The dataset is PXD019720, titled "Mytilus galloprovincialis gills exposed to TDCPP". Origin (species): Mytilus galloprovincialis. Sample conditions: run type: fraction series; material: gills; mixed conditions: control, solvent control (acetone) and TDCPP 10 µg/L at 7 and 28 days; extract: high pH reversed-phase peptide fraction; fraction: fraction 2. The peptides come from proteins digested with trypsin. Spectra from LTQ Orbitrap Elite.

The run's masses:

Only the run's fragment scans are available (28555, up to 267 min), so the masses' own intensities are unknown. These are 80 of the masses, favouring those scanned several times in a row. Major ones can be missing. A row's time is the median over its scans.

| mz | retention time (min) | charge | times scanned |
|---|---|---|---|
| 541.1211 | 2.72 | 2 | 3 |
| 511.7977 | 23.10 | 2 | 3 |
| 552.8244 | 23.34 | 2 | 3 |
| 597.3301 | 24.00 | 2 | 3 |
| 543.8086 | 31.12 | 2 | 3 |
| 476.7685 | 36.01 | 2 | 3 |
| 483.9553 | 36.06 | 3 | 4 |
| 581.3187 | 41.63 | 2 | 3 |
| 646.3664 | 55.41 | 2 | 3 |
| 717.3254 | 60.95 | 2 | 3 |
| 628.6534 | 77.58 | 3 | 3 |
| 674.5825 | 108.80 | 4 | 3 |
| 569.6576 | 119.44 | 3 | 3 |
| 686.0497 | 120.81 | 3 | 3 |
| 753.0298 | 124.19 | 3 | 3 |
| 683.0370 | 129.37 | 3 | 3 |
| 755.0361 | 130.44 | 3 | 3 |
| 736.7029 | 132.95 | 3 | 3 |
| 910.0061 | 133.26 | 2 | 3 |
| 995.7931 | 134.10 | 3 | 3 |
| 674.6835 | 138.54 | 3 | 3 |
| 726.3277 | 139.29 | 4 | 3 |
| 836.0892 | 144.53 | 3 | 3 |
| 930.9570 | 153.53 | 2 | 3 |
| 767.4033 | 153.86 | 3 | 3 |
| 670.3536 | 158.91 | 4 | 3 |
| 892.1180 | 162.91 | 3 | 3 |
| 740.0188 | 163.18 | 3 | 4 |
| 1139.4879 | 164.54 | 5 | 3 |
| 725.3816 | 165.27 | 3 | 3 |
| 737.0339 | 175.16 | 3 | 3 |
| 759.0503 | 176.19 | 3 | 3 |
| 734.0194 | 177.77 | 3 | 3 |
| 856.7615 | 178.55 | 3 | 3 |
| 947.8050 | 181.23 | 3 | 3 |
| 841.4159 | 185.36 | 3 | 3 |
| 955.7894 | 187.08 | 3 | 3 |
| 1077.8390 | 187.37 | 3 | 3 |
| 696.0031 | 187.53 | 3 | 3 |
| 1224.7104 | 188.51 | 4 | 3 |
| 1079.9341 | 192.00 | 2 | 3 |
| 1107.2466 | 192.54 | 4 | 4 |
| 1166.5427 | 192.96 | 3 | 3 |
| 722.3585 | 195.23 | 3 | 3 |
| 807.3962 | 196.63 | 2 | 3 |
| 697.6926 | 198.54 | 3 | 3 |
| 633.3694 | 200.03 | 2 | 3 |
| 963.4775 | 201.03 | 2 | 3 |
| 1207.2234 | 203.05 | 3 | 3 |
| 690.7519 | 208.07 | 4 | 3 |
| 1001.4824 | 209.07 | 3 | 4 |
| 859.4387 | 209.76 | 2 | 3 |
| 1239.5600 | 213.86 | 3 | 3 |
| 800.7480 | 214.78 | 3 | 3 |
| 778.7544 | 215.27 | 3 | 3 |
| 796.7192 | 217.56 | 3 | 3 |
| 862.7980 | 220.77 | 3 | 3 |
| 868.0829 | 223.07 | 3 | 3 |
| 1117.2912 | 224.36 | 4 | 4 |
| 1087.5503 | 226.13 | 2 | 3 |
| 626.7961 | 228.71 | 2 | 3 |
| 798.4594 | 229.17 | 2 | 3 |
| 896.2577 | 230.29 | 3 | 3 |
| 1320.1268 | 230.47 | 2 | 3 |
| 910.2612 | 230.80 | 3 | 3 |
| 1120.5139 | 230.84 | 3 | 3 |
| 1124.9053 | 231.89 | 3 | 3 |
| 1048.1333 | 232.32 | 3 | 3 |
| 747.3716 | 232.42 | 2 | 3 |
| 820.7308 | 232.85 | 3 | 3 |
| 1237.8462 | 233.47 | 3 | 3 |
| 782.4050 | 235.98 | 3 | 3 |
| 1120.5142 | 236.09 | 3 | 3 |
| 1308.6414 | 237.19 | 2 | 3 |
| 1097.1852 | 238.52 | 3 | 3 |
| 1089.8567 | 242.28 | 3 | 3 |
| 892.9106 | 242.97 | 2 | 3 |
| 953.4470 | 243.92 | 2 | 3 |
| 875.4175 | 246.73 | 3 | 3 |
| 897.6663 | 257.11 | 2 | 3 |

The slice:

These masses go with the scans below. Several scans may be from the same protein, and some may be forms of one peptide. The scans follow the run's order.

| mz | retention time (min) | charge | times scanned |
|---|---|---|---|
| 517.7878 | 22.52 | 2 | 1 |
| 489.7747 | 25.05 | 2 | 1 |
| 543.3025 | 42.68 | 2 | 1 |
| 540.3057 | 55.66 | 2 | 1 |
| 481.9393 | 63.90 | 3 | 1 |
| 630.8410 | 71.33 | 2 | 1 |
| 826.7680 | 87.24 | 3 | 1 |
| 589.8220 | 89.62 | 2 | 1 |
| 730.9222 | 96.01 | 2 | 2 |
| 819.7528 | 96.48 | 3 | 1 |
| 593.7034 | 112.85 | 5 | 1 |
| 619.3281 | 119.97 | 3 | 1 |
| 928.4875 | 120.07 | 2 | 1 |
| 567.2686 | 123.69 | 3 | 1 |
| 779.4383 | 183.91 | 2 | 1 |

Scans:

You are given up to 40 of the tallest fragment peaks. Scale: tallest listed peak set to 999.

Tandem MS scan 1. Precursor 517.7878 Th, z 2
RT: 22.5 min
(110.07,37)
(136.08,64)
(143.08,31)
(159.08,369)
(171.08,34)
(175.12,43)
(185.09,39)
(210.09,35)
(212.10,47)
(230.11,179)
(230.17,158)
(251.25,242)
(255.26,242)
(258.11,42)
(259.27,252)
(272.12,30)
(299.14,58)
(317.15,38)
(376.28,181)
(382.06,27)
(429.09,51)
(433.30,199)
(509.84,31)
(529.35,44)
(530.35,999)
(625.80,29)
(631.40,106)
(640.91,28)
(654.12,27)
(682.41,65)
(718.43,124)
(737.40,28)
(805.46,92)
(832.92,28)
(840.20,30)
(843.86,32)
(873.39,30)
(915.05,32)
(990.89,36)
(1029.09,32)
Match: SAASSTPGK[TMT6plex]
ID confidence: near certain
Protein: Transcriptional coactivator p15 (PC4) C-terminal domain-containing protein (MGAL_10B093231, A0A8B6C4L7)
Identified fragments: int AA 143.08, b2 159.08, b3-H2O 212.10, b3 230.11, tag ion 230.17, b4-H2O 299.14, b4 317.15, y1 376.28, y2 433.30, y3 530.35, y4 631.40, y5 718.43, y6 805.46

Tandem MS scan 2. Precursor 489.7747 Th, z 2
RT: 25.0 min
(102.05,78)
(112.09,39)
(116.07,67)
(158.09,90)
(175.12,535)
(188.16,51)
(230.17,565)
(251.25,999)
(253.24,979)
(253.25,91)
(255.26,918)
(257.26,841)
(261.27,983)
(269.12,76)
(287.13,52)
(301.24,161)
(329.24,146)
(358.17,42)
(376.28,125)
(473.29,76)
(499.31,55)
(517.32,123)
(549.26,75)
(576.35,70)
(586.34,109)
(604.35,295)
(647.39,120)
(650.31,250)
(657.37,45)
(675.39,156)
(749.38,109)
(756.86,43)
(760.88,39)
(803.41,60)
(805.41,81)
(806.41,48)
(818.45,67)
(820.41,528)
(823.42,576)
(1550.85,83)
Match: [TMT6plex]-VTSSAER
ID confidence: near certain
Protein: Sperm-associated antigen 8 (MGAL_10B089814, A0A8B6HUQ2)
Identified fragments: imm E 102.05, imm R-NH3 112.09, y1-NH3 158.09, y1 175.12, tag ion 230.17, y2-NH3 287.13, a1 301.24, b1 329.24, y3-NH3 358.17, b3-H2O 499.31, b3 517.32, y5 549.26, a4 576.35, b4-H2O 586.34, b4 604.35, a5 647.39, y6 650.31, b5-H2O 657.37, b5 675.39

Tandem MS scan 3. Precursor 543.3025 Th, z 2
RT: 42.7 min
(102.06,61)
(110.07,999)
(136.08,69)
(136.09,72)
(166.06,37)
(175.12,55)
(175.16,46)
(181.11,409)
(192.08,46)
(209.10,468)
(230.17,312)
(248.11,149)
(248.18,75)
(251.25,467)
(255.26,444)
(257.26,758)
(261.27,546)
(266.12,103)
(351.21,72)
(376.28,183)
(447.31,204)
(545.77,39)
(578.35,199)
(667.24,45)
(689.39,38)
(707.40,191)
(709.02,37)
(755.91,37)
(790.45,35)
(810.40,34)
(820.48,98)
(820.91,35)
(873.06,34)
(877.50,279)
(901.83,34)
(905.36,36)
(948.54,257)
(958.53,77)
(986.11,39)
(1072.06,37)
Match: HAGIEMAK[TMT6plex]
ID confidence: near certain
Protein: Uncharacterized protein (MGAL_10B083169, A0A8B6CU91)
Identified fragments: imm E 102.06, imm H 110.07, a2 181.11, b2 209.10, tag ion 230.17, b3-H2O 248.11, b3 266.12, y1 376.28, y2 447.31, y3 578.35, y4-H2O 689.39, y4 707.40, y5 820.48, y6 877.50, y7 948.54

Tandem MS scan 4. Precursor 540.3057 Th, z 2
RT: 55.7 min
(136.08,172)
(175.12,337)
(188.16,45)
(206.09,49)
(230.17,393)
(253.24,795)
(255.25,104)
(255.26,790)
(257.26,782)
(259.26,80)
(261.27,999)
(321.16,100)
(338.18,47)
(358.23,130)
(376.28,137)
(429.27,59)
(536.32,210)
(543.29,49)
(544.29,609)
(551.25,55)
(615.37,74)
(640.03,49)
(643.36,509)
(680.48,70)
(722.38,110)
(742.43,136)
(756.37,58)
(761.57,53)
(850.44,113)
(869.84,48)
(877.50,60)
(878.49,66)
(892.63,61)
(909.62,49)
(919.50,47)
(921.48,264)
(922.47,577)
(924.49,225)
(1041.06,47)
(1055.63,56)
Match: [TMT6plex]-QADVVYR
ID confidence: very likely
Protein: LIM domain-binding protein 3 (MGAL_10B019870, A0A8B6FH76)
Identified fragments: imm Y 136.08, y1 175.12, tag ion 230.17, y2-NH3 321.16, y2 338.18, b1 358.23, b2 429.27, y4 536.32, b3 544.29, a4 615.37, b4 643.36, y6 722.38, b5 742.43

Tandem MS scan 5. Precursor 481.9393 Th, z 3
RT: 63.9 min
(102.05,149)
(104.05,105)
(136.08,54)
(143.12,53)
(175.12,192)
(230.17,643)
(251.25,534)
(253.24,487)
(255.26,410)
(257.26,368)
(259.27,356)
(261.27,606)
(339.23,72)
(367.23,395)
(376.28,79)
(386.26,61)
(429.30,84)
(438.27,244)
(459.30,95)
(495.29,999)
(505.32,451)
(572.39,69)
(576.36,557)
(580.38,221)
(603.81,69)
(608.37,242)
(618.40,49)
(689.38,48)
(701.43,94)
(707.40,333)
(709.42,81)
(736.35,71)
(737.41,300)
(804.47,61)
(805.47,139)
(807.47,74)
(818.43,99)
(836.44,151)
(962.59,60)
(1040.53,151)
Match: [TMT6plex]-HAGIEMAK[TMT6plex]E
ID confidence: near certain
Protein: Uncharacterized protein (MGAL_10B083169, A0A8B6CU91)
Identified fragments: imm E 102.05, imm M 104.05, tag ion 230.17, a1 339.23, b1 367.23, int AK[TMT6plex] 429.30, b2 438.27, b3 495.29, y2 505.32, y3 576.36, a4 580.38, b4 608.37, y4-H2O 689.38, y4 707.40, a5 709.42, b5 737.41, y5-H2O 818.43, y5 836.44

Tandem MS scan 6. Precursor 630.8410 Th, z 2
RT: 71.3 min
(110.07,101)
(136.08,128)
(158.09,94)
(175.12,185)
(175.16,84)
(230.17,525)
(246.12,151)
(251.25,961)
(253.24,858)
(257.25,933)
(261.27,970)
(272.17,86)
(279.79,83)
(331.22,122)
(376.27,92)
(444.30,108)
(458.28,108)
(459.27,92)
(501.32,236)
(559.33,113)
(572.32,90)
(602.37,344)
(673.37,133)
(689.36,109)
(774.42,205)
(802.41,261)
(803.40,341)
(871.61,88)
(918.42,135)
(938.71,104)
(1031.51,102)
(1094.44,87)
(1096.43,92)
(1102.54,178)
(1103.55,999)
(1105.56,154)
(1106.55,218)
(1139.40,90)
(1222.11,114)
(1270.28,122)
Match: [TMT6plex]-LDNTEINGR
ID confidence: near certain
Protein: Splicing factor, arginine/serine-rich 4/5/6 (MGAL_10B087037, A0A8B6FSC3)
Identified fragments: y1-NH3 158.09, y1 175.12, tag ion 230.17, b2 458.28, y4 459.27, b3 572.32, b4 673.37, y6 689.36, a5 774.42, b5 802.41, y7 803.40, y8 918.42

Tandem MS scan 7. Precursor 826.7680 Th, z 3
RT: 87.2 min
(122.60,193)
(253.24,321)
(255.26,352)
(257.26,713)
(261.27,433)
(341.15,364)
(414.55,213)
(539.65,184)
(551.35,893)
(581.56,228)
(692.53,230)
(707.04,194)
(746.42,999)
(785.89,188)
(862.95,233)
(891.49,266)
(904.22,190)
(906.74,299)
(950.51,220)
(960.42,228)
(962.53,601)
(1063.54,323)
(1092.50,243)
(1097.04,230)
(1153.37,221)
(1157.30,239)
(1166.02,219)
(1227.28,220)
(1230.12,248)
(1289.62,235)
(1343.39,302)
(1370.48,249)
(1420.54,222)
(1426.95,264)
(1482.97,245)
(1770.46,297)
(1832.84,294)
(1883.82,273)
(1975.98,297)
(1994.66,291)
Match: [TMT6plex]-AIHPENAPENISTEPESGK[TMT6plex]
ID confidence: very likely
Protein: peptidylglycine monooxygenase (MGAL_10B050648, A0A8B6CK42)
Identified fragments: int PEN 341.15, b3 551.35, y5 746.42, y13-NH3²⁺ 785.89, b6 891.49, b7 962.53, y8 1063.54

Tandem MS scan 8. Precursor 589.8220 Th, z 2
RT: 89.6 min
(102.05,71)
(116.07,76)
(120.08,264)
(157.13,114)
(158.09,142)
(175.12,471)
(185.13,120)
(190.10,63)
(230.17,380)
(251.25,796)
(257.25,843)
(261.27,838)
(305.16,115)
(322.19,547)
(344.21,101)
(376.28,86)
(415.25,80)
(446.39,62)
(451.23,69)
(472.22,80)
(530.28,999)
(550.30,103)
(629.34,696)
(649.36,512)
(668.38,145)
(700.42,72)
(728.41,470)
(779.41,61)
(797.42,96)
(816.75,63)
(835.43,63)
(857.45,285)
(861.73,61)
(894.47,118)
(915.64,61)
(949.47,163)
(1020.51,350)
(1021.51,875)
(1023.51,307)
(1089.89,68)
Match: [TMT6plex]-NADVVEFR
ID confidence: near certain
Protein: Uncharacterized protein (MGAL_10B005571, A0A8B6DK78)
Identified fragments: imm E 102.05, imm F 120.08, y1-NH3 158.09, y1 175.12, tag ion 230.17, y2-NH3 305.16, y2 322.19, b1 344.21, b2 415.25, y3 451.23, b3 530.28, y4 550.30, b4 629.34, y5 649.36, a5 700.42, b5 728.41, y7 835.43, b6 857.45

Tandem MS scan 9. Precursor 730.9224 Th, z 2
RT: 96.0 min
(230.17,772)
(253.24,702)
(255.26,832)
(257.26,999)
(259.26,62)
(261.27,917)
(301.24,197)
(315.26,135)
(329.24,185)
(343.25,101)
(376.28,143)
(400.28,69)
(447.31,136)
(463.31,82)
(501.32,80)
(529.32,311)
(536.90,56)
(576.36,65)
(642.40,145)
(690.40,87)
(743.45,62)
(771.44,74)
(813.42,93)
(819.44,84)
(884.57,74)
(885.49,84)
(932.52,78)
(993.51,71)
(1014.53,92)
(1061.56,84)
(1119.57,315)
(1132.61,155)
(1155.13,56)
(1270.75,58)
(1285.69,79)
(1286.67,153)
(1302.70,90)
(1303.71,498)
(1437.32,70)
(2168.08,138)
Match: [TMT6plex]-VAEIENEAK[TMT6plex]
ID confidence: near certain
Protein: Band 7 domain-containing protein (MGAL_10B070312, A0A8B6CV33)
Identified fragments: tag ion 230.17, a1 301.24, b1 329.24, y1 376.28, b2 400.28, y2 447.31, a3 501.32, b3 529.32, y3 576.36, b4 642.40, y4 690.40, a5 743.45, b5 771.44, y5 819.44, b6 885.49, y6 932.52, b7 1014.53, y7 1061.56, y8 1132.61

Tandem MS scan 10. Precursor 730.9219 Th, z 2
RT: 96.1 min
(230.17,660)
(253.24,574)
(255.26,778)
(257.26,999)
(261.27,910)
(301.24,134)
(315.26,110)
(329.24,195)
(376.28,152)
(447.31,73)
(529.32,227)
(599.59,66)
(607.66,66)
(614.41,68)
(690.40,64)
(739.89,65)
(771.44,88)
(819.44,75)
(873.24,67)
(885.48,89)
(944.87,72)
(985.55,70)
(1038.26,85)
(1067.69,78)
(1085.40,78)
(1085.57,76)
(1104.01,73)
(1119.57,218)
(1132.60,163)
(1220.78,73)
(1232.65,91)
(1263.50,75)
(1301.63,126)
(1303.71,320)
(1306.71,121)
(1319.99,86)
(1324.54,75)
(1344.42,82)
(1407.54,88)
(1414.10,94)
The same precursor as scan 9 and at about the same time. Shared peaks include that scan's b3, b5, b6, y1, y2, y4, y5 and y8.
Match: [TMT6plex]-VAEIENEAK[TMT6plex]
ID confidence: near certain
Protein: Band 7 domain-containing protein (MGAL_10B070312, A0A8B6CV33)
Identified fragments: tag ion 230.17, a1 301.24, b1 329.24, y1 376.28, y2 447.31, b3 529.32, y4 690.40, b5 771.44, y5 819.44, b6 885.48, b8 1085.57, y8 1132.60

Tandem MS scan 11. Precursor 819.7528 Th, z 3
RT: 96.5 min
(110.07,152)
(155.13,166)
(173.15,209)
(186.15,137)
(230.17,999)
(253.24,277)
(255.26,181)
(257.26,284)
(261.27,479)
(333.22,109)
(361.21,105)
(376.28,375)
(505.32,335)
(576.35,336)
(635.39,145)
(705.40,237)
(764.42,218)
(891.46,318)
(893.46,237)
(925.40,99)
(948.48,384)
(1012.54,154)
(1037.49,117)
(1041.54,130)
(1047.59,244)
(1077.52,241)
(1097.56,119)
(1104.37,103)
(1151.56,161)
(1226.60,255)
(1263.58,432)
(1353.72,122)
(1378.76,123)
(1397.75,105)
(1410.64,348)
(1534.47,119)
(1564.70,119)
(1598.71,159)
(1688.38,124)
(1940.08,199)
Match: [TMT6plex]-MAK[TMT6plex]EEFGEEGGEEAEK[TMT6plex]
ID confidence: near certain
Protein: Uncharacterized protein (MGAL_10B083169, A0A8B6CU91)
Identified fragments: tag ion 230.17, a1 333.22, b1 361.21, y1 376.28, y2 505.32, y3 576.35, y4 705.40, y6 891.46, y7 948.48, b5 1047.59, y8 1077.52, y10 1263.58

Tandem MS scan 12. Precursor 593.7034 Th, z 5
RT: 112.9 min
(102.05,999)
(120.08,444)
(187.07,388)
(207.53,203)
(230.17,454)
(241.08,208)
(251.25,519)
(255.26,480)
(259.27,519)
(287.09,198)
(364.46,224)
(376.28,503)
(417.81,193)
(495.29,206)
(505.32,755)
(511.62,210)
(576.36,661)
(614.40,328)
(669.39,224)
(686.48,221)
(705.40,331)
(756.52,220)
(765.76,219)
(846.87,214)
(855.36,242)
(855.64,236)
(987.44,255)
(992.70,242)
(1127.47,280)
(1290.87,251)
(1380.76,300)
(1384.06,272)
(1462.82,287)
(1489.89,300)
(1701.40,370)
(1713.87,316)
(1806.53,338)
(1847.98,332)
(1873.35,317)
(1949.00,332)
Compared with scan 11, the neutral mass is about 507.24 Da heavier. Shared peaks include that scan's y1, y2, y3 and y4.
Match: [TMT6plex]-HAGIEMAK[TMT6plex]EEFGEEGGEEAEK[TMT6plex]
ID confidence: very likely
Protein: Uncharacterized protein (MGAL_10B083169, A0A8B6CU91)
Identified fragments: imm E 102.05, imm F 120.08, tag ion 230.17, y1 376.28, b3 495.29, y2 505.32, y3 576.36, y4 705.40

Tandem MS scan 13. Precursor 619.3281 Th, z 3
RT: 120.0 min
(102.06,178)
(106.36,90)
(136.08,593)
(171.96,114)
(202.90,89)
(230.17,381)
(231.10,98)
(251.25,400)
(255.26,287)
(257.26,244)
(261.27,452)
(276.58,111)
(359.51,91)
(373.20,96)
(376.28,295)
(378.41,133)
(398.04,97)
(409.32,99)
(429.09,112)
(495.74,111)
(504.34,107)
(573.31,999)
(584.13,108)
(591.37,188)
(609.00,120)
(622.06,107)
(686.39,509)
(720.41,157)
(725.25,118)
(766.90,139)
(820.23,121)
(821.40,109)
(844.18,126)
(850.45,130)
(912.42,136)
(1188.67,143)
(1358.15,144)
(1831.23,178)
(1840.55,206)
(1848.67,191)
Match: [TMT6plex]-DLDIYGTEESQK[TMT6plex]
ID confidence: near certain
Protein: Uncharacterized protein (MGAL_10B086313, A0A8B6H7L9)
Identified fragments: imm E 102.06, imm Y 136.08, tag ion 230.17, y1 376.28, y2 504.34, b3 573.31, y3 591.37, b4 686.39, y4 720.41

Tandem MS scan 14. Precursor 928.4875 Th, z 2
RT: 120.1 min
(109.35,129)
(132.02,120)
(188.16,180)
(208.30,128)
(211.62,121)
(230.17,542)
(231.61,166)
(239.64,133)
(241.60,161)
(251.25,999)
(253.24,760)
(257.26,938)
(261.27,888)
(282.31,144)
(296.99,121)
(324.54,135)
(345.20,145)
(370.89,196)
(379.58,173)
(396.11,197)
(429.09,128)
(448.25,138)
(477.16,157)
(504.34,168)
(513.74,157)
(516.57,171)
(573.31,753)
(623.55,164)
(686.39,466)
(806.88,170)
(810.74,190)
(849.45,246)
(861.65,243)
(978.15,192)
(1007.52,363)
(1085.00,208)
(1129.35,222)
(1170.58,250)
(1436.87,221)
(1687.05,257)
Same neutral mass as scan 13, at another charge and at about the same time. Shared peaks include scan 13's b3, b4 and y2.
Match: [TMT6plex]-DLDIYGTEESQK[TMT6plex]
ID confidence: near certain
Protein: Uncharacterized protein (MGAL_10B086313, A0A8B6H7L9)
Identified fragments: tag ion 230.17, b1 345.20, y2 504.34, b3 573.31, b4 686.39, b5 849.45, b7 1007.52, y8 1170.58

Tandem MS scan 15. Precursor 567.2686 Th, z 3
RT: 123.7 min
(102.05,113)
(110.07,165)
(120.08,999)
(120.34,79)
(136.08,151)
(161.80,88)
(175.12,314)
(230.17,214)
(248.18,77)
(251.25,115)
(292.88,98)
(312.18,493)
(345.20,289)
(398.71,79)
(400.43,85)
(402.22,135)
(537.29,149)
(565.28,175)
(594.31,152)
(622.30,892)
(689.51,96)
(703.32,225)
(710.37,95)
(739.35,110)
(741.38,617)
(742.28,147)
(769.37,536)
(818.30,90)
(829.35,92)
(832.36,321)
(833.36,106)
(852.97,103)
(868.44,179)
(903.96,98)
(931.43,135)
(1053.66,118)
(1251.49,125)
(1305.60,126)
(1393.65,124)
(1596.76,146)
Match: [TMT6plex]-N[Deamidated]GYGFVEFEDHR
ID confidence: near certain
Protein: Splicing factor, arginine/serine-rich 4/5/6 (MGAL_10B087037, A0A8B6FSC3)
Identified fragments: imm E 102.05, imm H 110.07, imm F 120.08, imm Y 136.08, y1 175.12, tag ion 230.17, y2 312.18, b1 345.20, b2 402.22, a3 537.29, b3 565.28, a4 594.31, b4 622.30, y5 703.32, a5 741.38, b5 769.37, y6 832.36, b6 868.44, y7 931.43

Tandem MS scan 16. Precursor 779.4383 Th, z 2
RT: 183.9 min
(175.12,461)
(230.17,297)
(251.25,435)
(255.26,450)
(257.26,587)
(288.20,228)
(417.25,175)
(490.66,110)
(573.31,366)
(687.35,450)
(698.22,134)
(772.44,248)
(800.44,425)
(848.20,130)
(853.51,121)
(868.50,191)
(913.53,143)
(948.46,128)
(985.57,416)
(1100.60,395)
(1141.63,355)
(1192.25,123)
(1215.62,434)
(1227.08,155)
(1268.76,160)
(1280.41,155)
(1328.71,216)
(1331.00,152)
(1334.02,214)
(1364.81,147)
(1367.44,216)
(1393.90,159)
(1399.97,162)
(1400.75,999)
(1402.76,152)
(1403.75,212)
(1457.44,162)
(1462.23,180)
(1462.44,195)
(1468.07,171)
Match: [TMT6plex]-LDDNILLDELR
ID confidence: near certain
Protein: Uncharacterized protein (MGAL_10B086313, A0A8B6H7L9)
Identified fragments: y1 175.12, tag ion 230.17, y2 288.20, y3 417.25, b3 573.31, b4 687.35, a5 772.44, b5 800.44, y7-H2O 853.51, b6 913.53, y8 985.57, y9 1100.60, b8 1141.63, y10 1215.62

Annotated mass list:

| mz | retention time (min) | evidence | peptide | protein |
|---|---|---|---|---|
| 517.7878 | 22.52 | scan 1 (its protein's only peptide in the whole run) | SAASSTPGK[TMT6plex] | Transcriptional coactivator p15 (PC4) C-terminal domain-containing protein (A0A8B6C4L7) (rests on one peptide) |
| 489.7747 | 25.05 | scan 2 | [TMT6plex]-VTSSAER | Sperm-associated antigen 8 (A0A8B6HUQ2) |
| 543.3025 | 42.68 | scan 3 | HAGIEMAK[TMT6plex] | Uncharacterized protein (A0A8B6CU91) |
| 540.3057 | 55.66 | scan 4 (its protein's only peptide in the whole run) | [TMT6plex]-QADVVYR | LIM domain-binding protein 3 (A0A8B6FH76) (rests on one peptide) |
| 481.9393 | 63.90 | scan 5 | [TMT6plex]-HAGIEMAK[TMT6plex]E | Uncharacterized protein (A0A8B6CU91) |
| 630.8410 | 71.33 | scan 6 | [TMT6plex]-LDNTEINGR | Splicing factor, arginine/serine-rich 4/5/6 (A0A8B6FSC3) |
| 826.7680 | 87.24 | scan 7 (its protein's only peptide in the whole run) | [TMT6plex]-AIHPENAPENISTEPESGK[TMT6plex] | peptidylglycine monooxygenase (A0A8B6CK42) (rests on one peptide) |
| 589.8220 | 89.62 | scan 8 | [TMT6plex]-NADVVEFR | Uncharacterized protein (A0A8B6DK78) |
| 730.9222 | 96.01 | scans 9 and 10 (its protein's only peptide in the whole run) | [TMT6plex]-VAEIENEAK[TMT6plex] | Band 7 domain-containing protein (A0A8B6CV33) (rests on one peptide) |
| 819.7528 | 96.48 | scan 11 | [TMT6plex]-MAK[TMT6plex]EEFGEEGGEEAEK[TMT6plex] | Uncharacterized protein (A0A8B6CU91) |
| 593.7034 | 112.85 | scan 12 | [TMT6plex]-HAGIEMAK[TMT6plex]EEFGEEGGEEAEK[TMT6plex] | Uncharacterized protein (A0A8B6CU91) |
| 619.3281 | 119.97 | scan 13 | [TMT6plex]-DLDIYGTEESQK[TMT6plex] | Uncharacterized protein (A0A8B6H7L9) |
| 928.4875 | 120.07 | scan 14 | [TMT6plex]-DLDIYGTEESQK[TMT6plex] | Uncharacterized protein (A0A8B6H7L9) |
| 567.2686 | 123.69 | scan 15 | [TMT6plex]-N[Deamidated]GYGFVEFEDHR | Splicing factor, arginine/serine-rich 4/5/6 (A0A8B6FSC3) |
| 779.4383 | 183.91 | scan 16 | [TMT6plex]-LDDNILLDELR | Uncharacterized protein (A0A8B6H7L9) |

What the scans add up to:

- Scans 3, 5, 11 and 12: 4 peptides of Uncharacterized protein (MGAL_10B083169, A0A8B6CU91). These scans cover residues 76-96 of its 242 residues.
- Scans 6 and 15: 2 peptides of Splicing factor, arginine/serine-rich 4/5/6 (MGAL_10B087037, A0A8B6FSC3). These scans cover residues 66-77 and 214-222 of its 305 residues.
- Scans 13, 14 and 16: 2 peptides of Uncharacterized protein (MGAL_10B086313, A0A8B6H7L9). These scans cover residues 18-28 and 52-63 of its 1097 residues.